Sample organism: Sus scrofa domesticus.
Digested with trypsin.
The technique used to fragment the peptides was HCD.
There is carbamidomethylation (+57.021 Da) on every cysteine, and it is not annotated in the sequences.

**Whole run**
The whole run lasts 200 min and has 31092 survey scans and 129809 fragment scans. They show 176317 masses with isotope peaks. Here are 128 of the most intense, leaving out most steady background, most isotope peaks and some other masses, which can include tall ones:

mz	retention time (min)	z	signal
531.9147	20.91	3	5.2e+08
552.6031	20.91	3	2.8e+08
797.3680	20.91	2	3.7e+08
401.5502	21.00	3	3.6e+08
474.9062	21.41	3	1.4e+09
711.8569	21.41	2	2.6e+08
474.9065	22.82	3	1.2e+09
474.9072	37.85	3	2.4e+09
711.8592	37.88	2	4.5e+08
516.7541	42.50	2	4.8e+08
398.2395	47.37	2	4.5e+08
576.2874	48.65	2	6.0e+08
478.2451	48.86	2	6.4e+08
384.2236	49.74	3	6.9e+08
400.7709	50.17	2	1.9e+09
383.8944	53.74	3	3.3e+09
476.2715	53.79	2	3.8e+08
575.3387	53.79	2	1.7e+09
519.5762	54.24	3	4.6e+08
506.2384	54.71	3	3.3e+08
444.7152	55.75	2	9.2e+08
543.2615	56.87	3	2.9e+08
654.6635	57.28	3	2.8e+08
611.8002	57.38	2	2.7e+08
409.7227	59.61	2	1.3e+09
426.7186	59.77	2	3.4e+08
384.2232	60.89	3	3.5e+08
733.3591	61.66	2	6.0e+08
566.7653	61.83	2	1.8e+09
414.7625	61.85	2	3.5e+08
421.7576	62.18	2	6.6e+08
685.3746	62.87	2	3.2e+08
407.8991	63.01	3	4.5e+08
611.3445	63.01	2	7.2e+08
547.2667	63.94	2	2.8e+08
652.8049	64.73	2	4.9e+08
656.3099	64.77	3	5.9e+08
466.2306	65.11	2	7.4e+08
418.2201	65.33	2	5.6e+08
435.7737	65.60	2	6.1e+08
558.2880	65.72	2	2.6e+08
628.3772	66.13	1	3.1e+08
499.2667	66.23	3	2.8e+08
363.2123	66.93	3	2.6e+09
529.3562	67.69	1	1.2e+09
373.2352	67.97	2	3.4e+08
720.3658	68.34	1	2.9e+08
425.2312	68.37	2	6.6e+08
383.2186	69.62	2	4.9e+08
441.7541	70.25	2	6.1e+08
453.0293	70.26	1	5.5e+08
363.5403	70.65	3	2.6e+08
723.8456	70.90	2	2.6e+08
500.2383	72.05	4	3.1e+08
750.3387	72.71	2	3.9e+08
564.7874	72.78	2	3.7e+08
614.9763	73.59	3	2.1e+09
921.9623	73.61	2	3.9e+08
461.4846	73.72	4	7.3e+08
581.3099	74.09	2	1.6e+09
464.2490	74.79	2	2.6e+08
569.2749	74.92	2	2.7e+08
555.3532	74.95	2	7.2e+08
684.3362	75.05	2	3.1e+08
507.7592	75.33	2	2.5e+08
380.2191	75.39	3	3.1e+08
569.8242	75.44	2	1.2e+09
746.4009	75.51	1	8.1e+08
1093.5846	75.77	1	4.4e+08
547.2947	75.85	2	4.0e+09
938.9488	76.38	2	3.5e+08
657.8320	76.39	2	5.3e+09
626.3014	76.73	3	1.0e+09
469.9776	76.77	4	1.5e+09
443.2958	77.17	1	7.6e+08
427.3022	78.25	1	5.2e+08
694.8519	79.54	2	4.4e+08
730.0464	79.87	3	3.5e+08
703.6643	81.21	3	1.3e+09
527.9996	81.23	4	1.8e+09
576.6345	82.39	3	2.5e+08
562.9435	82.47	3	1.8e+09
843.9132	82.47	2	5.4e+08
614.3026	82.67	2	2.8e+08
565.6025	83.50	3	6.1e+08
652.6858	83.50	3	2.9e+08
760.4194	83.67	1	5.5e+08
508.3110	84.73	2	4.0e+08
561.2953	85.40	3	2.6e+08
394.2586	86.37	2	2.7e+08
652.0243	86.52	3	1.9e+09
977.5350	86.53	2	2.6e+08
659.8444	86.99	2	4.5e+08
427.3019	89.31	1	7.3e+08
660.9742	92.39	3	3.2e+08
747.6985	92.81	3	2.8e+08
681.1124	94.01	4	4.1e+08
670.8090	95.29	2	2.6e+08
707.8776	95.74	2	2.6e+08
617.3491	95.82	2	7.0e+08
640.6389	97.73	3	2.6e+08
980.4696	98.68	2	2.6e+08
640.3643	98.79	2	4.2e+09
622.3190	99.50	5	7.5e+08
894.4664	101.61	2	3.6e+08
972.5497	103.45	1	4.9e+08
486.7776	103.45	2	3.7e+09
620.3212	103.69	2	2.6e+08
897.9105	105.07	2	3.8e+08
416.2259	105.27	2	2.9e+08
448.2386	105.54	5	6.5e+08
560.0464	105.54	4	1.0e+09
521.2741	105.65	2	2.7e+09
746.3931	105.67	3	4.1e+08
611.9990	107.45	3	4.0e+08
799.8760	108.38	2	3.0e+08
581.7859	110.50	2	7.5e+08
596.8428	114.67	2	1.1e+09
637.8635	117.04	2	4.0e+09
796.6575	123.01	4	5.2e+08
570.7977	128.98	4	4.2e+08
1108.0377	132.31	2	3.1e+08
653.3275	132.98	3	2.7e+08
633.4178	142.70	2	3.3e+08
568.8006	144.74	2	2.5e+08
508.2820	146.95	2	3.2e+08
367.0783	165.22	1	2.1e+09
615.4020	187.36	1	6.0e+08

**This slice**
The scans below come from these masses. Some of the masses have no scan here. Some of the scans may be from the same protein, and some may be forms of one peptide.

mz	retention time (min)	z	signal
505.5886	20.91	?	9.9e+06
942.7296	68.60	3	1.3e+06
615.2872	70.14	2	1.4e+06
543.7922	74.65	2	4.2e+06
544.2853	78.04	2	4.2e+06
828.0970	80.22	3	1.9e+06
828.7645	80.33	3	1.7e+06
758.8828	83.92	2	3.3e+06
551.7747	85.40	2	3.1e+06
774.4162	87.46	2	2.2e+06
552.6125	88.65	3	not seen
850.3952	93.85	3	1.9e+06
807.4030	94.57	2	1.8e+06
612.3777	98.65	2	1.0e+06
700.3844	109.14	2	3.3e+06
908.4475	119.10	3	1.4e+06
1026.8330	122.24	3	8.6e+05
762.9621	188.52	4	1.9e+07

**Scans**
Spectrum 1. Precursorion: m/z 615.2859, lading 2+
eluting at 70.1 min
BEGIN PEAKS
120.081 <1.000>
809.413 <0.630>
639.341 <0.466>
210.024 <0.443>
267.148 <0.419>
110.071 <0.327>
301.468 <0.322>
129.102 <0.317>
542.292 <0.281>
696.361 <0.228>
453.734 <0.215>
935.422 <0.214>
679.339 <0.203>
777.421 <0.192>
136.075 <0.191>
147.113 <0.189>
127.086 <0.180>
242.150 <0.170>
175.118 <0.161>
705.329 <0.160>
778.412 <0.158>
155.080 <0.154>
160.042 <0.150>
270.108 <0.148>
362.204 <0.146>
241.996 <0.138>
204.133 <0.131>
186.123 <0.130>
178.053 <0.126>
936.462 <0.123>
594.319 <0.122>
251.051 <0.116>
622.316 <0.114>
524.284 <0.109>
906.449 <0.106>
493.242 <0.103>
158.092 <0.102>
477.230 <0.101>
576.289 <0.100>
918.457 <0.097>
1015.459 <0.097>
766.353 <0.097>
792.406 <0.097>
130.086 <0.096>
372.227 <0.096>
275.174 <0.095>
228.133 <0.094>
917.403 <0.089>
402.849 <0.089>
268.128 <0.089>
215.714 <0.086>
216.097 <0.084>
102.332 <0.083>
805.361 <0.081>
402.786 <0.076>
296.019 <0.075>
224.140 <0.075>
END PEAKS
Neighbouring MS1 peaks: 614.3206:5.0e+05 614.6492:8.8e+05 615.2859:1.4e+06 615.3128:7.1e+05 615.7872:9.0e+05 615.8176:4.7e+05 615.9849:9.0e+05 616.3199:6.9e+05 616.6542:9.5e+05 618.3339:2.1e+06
Peak annotations: 120.081 (imm F), 267.148 (a2), 129.102 (y1-H2O), 935.422 (y8), 147.113 (y1), 705.329 (y6), 362.204 (y3), 477.230 (y4), 576.289 (y5), 130.086 (y1-NH3), 275.174 (y2), 917.403 (y8-H2O)
Top candidate: FFTEEVDSQK
Match probability: 99%
Source protein: Complex I assembly factor ACAD9, mitochondrial (ACAD9, A0A8D1U5F4)

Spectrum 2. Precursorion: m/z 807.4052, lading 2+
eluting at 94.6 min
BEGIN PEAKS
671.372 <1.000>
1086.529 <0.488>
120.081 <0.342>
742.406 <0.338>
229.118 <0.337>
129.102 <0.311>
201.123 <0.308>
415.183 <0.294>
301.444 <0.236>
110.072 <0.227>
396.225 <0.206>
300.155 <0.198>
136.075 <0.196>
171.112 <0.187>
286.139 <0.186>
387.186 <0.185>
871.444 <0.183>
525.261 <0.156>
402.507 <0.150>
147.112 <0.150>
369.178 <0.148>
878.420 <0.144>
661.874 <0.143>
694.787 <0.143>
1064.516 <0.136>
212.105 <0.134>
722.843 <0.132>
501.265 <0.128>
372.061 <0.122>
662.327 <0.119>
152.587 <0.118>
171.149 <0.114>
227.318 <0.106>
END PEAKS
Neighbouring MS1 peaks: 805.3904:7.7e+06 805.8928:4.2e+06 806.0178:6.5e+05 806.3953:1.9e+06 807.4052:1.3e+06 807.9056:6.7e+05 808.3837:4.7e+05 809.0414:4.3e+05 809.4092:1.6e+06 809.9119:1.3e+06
Peak annotations: 671.372 (y6), 1086.529 (y10), 742.406 (y7), 229.118 (b2), 129.102 (y1-H2O), 201.123 (a2), 415.183 (b4), 396.225 (int(PGLQ)), 300.155 (int(LGE)), 171.112 (int(LG)), 286.139 (b3), 387.186 (y3-NH3), 871.444 (y8), 525.261 (int(PGLQE)), 147.112 (y1)
Top candidate: DLGELSQEAPGLQEK
Match probability: 99%
Source protein: Pleckstrin homology domain containing O2 (PLEKHO2, A0A8D0WER9)

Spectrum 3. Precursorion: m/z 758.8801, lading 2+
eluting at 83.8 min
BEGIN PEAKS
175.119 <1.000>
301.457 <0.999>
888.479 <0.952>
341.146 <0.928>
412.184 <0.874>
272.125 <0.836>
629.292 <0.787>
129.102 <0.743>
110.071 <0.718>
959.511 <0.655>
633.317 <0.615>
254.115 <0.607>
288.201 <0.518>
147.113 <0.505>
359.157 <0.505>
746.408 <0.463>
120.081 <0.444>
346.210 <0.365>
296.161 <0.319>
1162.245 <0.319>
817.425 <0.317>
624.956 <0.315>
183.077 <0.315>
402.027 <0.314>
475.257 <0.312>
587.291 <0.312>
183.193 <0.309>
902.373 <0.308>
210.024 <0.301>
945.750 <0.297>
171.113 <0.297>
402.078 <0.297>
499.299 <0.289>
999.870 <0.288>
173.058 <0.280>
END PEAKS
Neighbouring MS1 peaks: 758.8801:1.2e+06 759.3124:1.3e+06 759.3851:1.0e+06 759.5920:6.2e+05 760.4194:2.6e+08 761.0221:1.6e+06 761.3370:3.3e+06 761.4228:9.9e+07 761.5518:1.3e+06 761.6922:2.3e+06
Peak annotations: 888.479 (y9), 341.146 (b4-H2O), 412.184 (b5-H2O), 272.125 (b3), 629.292 (b7), 129.102 (y1-H2O), 959.511 (y10), 633.317 (y6), 254.115 (b3-H2O), 147.113 (y1), 359.157 (b4), 746.408 (y7), 346.210 (y3), 183.077 (b2-H2O), 475.257 (y4)
Top candidate: [+42.0106]-ASASAQAAALSAEQAK
Match probability: 99%
Source protein: Protein C10 (C5H12orf57, A0A4X1V0R3)

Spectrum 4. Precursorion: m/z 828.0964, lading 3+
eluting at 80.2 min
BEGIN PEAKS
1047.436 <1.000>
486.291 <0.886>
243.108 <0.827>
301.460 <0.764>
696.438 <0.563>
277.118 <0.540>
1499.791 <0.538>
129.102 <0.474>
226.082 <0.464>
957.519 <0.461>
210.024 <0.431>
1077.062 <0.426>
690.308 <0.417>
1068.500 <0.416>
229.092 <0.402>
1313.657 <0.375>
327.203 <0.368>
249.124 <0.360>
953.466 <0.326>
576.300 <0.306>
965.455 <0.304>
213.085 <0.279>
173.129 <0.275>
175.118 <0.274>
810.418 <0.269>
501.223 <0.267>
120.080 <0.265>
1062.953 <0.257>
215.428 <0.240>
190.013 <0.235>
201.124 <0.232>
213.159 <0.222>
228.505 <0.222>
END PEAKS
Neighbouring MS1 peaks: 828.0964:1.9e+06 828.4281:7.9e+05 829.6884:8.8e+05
Peak annotations: 243.108 (b2), 696.438 (y6), 1499.791 (y15), 226.082 (b2-NH3), 957.519 (y9), 1077.062 (y21(2+)), 576.300 (b11(2+)), 965.455 (b9-H2O), 175.118 (y1)
Top candidate: NQSPAEVEKPASSSLSSSPPLLTR
Match probability: 90%
Source protein: Nuclear pore complex protein Nup88 isoform 2 (A0A481CDN8)

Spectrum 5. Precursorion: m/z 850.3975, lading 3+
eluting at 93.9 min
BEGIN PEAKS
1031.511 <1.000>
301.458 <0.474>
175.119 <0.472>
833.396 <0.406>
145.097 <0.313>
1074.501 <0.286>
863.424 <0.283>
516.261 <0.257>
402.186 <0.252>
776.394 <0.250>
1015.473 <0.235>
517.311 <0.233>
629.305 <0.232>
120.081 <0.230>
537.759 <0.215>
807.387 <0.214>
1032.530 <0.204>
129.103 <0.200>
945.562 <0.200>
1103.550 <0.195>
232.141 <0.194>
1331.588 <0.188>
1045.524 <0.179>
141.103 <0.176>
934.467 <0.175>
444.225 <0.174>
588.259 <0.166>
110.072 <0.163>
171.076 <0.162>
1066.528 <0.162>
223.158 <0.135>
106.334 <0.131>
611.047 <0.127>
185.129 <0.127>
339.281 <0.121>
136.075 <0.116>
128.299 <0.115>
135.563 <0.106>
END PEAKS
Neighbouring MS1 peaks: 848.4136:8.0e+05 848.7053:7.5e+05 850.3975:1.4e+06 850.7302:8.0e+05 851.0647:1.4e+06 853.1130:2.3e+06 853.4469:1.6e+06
Peak annotations: 1031.511 (y11), 175.119 (y1), 863.424 (y9), 516.261 (y11(2+)), 776.394 (y8), 1015.473 (b10), 517.311 (y5), 120.081 (imm F), 934.467 (y10), 588.259 (b11(2+)), 110.072 (imm H), 185.129 (b2)
Top candidate: LASGEHMAAFCLTEPASGSDAASIR
Match probability: 90%
Source protein: Complex I assembly factor ACAD9, mitochondrial (ACAD9, A0A8D1U5F4)

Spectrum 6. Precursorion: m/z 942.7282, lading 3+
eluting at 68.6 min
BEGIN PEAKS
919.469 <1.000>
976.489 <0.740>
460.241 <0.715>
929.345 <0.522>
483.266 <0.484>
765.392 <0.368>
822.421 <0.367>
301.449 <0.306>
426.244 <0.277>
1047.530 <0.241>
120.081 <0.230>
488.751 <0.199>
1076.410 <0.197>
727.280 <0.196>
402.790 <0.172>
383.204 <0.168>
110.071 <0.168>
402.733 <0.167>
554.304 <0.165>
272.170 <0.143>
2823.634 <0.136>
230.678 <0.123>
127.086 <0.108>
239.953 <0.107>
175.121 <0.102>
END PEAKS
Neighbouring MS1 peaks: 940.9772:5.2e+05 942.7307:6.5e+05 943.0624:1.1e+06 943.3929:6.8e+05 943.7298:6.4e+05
Peak annotations: 919.469 (y10), 976.489 (y11), 460.241 (y10(2+)), 929.345 (b8), 483.266 (y5), 765.392 (y8), 822.421 (y9), 426.244 (y4), 1047.530 (y12), 120.081 (imm F), 488.751 (y11(2+)), 1076.410 (b9), 727.280 (b6), 383.204 (y8(2+)), 110.071 (imm H), 554.304 (y6), 272.170 (y2), 175.121 (y1)
Top candidate: HCDSLNSDFGSESGGGGDAGPGPNAGPGPR
Match probability: 90%
Source protein: Serine/threonine-protein kinase Nek9 (NEK9, A0A4X1TBE5)

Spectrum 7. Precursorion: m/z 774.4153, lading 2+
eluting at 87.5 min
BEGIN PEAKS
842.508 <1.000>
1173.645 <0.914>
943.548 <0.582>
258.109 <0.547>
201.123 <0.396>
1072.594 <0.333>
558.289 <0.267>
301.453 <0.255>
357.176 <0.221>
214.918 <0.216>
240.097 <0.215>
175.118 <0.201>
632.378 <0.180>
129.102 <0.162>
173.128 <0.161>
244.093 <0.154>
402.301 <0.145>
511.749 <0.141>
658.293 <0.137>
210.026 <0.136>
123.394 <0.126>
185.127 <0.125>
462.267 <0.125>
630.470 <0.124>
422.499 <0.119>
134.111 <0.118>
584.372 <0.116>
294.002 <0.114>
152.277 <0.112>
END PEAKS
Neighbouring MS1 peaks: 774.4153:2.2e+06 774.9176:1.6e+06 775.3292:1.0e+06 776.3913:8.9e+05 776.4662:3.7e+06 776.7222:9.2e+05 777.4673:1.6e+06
Peak annotations: 842.508 (y8), 1173.645 (y11), 943.548 (y9), 258.109 (b3-H2O), 201.123 (int(TV)), 1072.594 (y10), 357.176 (b4-H2O), 175.118 (y1), 632.378 (y6), 173.128 (int(TV-CO)), 185.127 (int(IA)), 462.267 (y4)
Top candidate: SSTVTETPIAVVTSR
Match probability: 99%
Source protein: Serine/threonine-protein kinase Nek9 (NEK9, A0A4X1TBE5)

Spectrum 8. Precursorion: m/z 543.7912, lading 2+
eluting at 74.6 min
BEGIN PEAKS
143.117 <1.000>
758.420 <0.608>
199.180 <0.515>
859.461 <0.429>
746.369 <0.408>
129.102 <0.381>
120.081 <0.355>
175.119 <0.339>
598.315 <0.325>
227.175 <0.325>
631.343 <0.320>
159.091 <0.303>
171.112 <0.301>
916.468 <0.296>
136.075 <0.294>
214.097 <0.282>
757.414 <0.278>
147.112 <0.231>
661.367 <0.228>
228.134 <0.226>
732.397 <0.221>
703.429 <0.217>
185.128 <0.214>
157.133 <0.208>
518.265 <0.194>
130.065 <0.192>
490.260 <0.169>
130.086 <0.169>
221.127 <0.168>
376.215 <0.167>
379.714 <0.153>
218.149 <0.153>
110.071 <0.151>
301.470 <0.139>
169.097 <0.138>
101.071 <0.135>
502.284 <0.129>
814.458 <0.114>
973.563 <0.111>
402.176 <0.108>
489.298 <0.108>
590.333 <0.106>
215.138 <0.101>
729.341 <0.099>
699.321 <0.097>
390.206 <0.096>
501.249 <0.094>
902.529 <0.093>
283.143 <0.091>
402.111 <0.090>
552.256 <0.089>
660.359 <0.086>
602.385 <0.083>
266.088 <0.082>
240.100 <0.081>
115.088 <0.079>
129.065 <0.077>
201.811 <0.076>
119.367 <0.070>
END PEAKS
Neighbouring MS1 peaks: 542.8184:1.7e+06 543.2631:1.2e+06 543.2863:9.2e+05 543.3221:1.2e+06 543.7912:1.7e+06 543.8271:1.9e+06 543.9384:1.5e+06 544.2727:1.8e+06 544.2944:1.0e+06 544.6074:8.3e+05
Peak annotations: 143.117 (a2), 859.461 (y8), 746.369 (y7), 129.102 (y1-H2O), 631.343 (y6), 171.112 (b2), 916.468 (y9), 147.112 (y1), 228.134 (b3), 130.086 (y1-NH3), 218.149 (y2), 729.341 (y7-NH3), 699.321 (b7)
Top candidate: GLGLDENGLAK
Match probability: 99%
Source protein: RuvB-like helicase (RUVBL1, A0A8D1WY77)

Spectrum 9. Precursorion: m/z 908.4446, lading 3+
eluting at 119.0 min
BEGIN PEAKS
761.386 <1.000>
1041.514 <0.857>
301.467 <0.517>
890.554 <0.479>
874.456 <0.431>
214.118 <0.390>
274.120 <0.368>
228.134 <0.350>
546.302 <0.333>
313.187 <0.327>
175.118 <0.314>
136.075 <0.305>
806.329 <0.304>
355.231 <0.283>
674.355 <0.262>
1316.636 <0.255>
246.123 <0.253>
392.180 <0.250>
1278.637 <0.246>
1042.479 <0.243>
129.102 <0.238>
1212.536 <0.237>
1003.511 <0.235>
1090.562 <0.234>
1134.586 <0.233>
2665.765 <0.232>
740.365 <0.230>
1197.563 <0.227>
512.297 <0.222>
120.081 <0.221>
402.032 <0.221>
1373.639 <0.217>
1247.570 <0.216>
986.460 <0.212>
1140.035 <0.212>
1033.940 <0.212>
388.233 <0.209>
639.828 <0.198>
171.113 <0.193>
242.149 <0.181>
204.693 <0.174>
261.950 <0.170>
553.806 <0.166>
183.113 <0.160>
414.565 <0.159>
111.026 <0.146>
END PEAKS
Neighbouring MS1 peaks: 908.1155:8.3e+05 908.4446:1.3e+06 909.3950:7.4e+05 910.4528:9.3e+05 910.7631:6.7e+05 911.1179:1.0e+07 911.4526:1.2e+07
Peak annotations: 761.386 (y8), 214.118 (b3), 546.302 (y6), 313.187 (b4), 175.118 (y1), 136.075 (imm Y), 355.231 (int(AAVL)), 674.355 (y7), 1316.636 (y13), 1003.511 (y10), 1090.562 (y11), 1373.639 (y14), 1140.035 (y23-H2O(2+)), 388.233 (y4), 242.149 (int(AAV))
Top candidate: AAAVLPTVGEGYGYGPESELSQASAAAR picked at isotope +1
Match probability: 90%
Source protein: RNA-binding protein 4B (RBM4B, Q06AT9)

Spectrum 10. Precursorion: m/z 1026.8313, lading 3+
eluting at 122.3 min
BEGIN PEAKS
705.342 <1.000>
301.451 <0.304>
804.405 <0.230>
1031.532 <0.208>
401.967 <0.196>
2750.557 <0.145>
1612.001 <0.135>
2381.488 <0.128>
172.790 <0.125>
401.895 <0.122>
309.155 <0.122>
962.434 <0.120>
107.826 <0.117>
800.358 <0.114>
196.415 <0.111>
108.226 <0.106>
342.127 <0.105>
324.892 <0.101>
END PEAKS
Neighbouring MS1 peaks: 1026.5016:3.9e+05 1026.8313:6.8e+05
Peak annotations: 705.342 (y7), 804.405 (y8), 1031.532 (y10), 309.155 (int(PPN)), 800.358 (b7)
Top candidate: VSWENPSPEEPPNPESVGLVQVPGSETSK picked at isotope +2
Match probability: 60%
Also possible: anything else 40%
Source protein: Pleckstrin homology domain containing O2 (PLEKHO2, A0A8D0WER9), if the peptide is right

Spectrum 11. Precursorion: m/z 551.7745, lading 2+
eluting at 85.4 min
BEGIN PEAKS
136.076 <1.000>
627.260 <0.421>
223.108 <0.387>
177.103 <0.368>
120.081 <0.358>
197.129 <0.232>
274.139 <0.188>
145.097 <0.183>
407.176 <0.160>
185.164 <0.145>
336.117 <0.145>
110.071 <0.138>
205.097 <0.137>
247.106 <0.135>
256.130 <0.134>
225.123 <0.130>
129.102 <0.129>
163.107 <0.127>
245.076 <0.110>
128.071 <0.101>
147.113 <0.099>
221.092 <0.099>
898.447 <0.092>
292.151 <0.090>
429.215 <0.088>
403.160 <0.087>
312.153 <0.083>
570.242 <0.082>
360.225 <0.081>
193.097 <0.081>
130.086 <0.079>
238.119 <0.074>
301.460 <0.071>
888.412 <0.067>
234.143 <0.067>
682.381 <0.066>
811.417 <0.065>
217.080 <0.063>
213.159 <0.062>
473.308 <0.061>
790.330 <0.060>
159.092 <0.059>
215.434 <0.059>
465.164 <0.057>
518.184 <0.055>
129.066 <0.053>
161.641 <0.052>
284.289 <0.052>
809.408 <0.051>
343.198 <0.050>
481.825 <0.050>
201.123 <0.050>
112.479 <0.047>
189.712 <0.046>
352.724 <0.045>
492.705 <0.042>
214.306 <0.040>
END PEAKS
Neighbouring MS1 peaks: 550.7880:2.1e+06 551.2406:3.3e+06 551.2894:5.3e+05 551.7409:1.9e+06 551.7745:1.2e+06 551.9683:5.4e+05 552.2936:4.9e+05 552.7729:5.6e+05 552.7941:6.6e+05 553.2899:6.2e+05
Peak annotations: 177.103 (a2), 120.081 (imm F), 205.097 (b2), 129.102 (y1-H2O), 147.113 (y1), 898.447 (y8), 403.160 (b4-H2O), 130.086 (y1-NH3), 234.143 (y2), 682.381 (y6), 811.417 (y7)
Top candidate: GFSETSFLSK
Match probability: 99%
Source protein: SLA class II histocompatibility antigen, DQ haplotype C alpha chain (P15980)

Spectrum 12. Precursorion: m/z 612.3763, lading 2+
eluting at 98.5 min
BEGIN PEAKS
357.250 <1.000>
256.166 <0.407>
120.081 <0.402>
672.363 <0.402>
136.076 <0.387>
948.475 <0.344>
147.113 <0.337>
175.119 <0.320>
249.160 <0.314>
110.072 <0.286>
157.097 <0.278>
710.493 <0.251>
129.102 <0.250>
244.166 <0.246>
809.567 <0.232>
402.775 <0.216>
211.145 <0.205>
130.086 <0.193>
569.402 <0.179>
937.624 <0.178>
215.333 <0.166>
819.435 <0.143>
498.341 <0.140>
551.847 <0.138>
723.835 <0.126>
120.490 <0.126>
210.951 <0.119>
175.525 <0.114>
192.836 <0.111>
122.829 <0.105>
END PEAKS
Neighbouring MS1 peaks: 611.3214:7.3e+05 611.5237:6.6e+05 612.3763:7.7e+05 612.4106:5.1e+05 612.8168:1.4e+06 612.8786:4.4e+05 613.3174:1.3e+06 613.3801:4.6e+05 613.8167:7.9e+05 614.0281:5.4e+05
Peak annotations: 175.119 (y1), 710.493 (y6), 809.567 (y7), 937.624 (y9), 498.341 (y4)
Top candidate: QSAGAVVIILPR
Match probability: 85%
Also possible: anything else 15%
Source protein: BOS complex subunit NCLN (NCLN, A0A8D1DXG4)

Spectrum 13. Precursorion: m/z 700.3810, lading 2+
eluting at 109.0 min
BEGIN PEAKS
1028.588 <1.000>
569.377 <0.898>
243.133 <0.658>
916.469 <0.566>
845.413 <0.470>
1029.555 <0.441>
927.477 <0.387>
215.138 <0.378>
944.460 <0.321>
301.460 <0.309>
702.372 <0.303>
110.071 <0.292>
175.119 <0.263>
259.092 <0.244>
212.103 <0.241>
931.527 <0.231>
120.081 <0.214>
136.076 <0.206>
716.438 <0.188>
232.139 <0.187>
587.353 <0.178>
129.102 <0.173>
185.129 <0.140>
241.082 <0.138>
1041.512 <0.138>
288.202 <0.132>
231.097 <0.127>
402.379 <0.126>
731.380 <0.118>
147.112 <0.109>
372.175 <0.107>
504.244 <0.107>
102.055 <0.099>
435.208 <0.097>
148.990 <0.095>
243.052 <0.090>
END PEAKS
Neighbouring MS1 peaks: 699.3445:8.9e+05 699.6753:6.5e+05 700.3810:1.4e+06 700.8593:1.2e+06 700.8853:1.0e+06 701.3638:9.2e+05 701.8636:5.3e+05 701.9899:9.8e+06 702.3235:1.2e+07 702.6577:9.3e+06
Peak annotations: 1028.588 (y9), 569.377 (y5), 243.133 (b2), 215.138 (a2), 175.119 (y1), 259.092 (int(EE)), 212.103 (int(PN)), 931.527 (y8), 120.081 (imm F), 716.438 (y6), 185.129 (int(AI)), 241.082 (int(EE-H2O)), 288.202 (y2), 231.097 (int(EE-CO)), 372.175 (b3), 102.055 (imm E)
Top candidate: IEEPNTFPAILR
Match probability: 99%
Source protein: N-acetylglucosamine-6-sulfatase (A0A8D0VI49)

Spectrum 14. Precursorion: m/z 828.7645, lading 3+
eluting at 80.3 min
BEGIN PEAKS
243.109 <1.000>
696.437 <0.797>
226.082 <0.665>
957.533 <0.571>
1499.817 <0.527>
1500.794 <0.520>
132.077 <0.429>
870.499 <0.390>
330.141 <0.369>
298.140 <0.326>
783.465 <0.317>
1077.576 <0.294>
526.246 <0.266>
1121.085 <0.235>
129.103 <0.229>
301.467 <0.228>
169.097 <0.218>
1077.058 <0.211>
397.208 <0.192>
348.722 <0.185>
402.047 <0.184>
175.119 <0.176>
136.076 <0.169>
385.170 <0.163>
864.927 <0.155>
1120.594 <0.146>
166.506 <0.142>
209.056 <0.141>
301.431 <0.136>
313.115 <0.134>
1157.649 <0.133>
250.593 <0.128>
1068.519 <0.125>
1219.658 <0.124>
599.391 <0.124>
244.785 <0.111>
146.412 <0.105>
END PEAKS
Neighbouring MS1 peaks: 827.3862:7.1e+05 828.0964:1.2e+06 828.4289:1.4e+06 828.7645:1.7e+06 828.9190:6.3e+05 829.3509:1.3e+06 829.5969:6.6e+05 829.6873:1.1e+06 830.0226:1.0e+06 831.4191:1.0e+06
Peak annotations: 243.109 (b2), 696.437 (y6), 226.082 (b2-NH3), 957.533 (y9), 1499.817 (y15), 870.499 (y8), 330.141 (b3), 298.140 (int(PAE)), 783.465 (y7), 526.246 (int(PAEVE)), 169.097 (int(PA)), 1077.058 (y21(2+)), 397.208 (int(PAEV)), 348.722 (y6(2+)), 175.119 (y1), 385.170 (int(SPAE)), 1120.594 (y22(2+)), 313.115 (b3-NH3), 1157.649 (y11), 599.391 (y5)
Top candidate: NQSPAEVEKPASSSLSSSPPLLTR picked at isotope +2
Match probability: 90%
Source protein: Nuclear pore complex protein Nup88 isoform 2 (A0A481CDN8)

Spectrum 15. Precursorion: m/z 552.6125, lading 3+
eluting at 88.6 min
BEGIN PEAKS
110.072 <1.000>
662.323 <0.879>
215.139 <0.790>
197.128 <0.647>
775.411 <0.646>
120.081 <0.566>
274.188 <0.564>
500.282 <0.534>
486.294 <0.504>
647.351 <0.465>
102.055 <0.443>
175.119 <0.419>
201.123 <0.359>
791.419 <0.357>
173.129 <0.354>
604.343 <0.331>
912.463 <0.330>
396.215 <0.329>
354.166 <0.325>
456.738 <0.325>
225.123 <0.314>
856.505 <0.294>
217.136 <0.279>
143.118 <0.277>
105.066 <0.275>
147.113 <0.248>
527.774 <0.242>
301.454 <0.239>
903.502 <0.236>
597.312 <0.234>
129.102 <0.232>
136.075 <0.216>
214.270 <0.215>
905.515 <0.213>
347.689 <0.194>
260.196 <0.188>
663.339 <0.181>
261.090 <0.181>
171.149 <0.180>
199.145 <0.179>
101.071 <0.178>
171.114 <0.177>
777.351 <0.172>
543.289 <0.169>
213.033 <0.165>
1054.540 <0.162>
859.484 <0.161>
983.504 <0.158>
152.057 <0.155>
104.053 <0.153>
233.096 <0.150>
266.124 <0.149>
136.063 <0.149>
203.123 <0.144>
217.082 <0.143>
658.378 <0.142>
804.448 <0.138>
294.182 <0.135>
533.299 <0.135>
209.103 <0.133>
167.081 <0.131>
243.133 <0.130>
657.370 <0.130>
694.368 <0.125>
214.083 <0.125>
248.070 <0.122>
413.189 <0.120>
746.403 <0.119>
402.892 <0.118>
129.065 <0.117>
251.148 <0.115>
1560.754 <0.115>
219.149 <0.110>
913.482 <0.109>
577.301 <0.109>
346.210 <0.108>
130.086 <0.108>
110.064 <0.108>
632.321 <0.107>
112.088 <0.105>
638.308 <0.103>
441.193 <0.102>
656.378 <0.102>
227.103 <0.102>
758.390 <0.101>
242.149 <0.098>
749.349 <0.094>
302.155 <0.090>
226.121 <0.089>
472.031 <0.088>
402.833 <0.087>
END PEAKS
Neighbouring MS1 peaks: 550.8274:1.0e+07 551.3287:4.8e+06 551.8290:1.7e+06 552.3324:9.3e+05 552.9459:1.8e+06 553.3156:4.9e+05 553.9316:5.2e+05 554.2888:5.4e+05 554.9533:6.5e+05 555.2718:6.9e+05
Peak annotations: 110.072 (imm H), 215.139 (a2), 775.411 (y6), 120.081 (imm F), 274.188 (y2), 500.282 (y4), 647.351 (y5), 102.055 (a1), 175.119 (y1), 912.463 (y7), 354.166 (b3-H2O), 456.738 (y7(2+)), 225.123 (b2-H2O), 527.774 (y9(2+)), 101.071 (imm Q), 1054.540 (y9), 983.504 (y8), 104.053 (imm M), 243.133 (b2), 112.088 (imm R-NH3), 758.390 (y6-NH3), 242.149 (int(VAA)), 302.155 (int(MVA))
Top candidate: ELEMVAAHQFPEVR
Match probability: 99%
Source protein: BOS complex subunit NCLN (NCLN, A0A8D1DXG4)

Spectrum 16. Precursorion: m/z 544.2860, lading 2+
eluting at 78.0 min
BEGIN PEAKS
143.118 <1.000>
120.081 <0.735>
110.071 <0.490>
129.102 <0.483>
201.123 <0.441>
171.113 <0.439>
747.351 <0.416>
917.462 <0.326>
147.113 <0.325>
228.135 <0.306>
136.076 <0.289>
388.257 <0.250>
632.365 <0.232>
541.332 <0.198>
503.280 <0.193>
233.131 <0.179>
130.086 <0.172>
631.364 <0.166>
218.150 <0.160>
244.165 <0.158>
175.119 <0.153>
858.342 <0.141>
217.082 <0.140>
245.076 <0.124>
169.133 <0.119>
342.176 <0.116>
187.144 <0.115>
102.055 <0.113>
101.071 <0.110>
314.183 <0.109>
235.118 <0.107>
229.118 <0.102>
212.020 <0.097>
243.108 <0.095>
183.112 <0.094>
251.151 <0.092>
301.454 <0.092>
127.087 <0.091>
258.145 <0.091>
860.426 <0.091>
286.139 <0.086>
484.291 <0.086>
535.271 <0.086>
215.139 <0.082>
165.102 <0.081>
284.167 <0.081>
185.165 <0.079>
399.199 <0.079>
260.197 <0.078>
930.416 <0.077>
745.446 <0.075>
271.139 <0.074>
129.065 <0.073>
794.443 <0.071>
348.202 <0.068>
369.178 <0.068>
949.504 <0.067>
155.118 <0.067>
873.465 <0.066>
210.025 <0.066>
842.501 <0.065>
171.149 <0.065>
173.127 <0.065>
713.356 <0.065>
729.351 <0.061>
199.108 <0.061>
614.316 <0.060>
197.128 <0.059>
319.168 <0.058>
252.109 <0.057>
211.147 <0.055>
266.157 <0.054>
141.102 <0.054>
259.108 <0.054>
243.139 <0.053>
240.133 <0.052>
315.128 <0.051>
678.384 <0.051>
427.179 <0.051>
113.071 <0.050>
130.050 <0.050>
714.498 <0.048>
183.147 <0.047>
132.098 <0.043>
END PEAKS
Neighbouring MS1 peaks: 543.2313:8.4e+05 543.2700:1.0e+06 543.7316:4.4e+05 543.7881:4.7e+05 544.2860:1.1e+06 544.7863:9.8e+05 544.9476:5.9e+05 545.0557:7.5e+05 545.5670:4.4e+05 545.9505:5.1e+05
Compared with scan 8, the neutral mass is about 0.99 Da heavier. Shared peaks include scan 8's b2, b3, y1 and y2. Moved by the same mass: that scan's y7 to 747.351, y9 to 917.462.
Peak annotations: 143.118 (a2), 129.102 (y1-H2O), 201.123 (y2-NH3), 171.113 (b2), 747.351 (y7), 917.462 (y9), 147.113 (y1), 228.135 (b3), 388.257 (y4), 503.280 (y5), 130.086 (y1-NH3), 218.150 (y2), 102.055 (imm E), 860.426 (y8), 286.139 (int(GLD)), 535.271 (precursor-H2O(2+)), 729.351 (y7-H2O), 614.316 (y6-H2O)
Top candidate: GLGLDEN[+0.9840]GLAK
Match probability: 99%
Source protein: RuvB-like helicase (RUVBL1, A0A8D1WY77)

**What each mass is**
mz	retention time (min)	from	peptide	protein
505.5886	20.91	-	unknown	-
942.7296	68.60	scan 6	HCDSLNSDFGSESGGGGDAGPGPNAGPGPR	NEK9
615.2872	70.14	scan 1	FFTEEVDSQK	ACAD9
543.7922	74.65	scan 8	GLGLDENGLAK	RUVBL1
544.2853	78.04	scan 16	GLGLDEN[+0.9840]GLAK	RUVBL1
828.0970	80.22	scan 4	NQSPAEVEKPASSSLSSSPPLLTR	Nuclear pore complex protein Nup88 isoform 2 (A0A481CDN8)
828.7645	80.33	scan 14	NQSPAEVEKPASSSLSSSPPLLTR picked at isotope +2	Nuclear pore complex protein Nup88 isoform 2 (A0A481CDN8)
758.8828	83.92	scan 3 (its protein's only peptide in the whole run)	[+42.0106]-ASASAQAAALSAEQAK	C5H12orf57 (rests on one peptide)
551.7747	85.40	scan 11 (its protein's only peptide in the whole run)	GFSETSFLSK	SLA class II histocompatibility antigen, DQ haplotype C alpha chain (P15980) (rests on one peptide)
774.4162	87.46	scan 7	SSTVTETPIAVVTSR	NEK9
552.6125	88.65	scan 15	ELEMVAAHQFPEVR	NCLN
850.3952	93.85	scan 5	LASGEHMAAFCLTEPASGSDAASIR	ACAD9
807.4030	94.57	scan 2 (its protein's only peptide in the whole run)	DLGELSQEAPGLQEK	PLEKHO2 (rests on one peptide)
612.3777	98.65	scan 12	QSAGAVVIILPR	NCLN
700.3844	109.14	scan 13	IEEPNTFPAILR	N-acetylglucosamine-6-sulfatase (A0A8D0VI49)
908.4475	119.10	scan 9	AAAVLPTVGEGYGYGPESELSQASAAAR picked at isotope +1	RBM4B
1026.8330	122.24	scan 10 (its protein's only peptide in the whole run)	VSWENPSPEEPPNPESVGLVQVPGSETSK picked at isotope +2 (uncertain)	PLEKHO2, if the peptide is right (rests on one peptide)
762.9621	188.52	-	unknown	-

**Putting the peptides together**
- Scans 1 and 5: 2 peptides of Complex I assembly factor ACAD9, mitochondrial (ACAD9, A0A8D1U5F4). These scans cover residues 77-86 and 169-193 of its 621 residues.
- Scans 6 and 7: 2 peptides of Serine/threonine-protein kinase Nek9 (NEK9, A0A4X1TBE5). These scans cover residues 121-150 and 442-456 of its 1096 residues.
- Scans 12 and 15: 2 peptides of BOS complex subunit NCLN (NCLN, A0A8D1DXG4). These scans cover residues 103-114 and 340-353 of its 707 residues.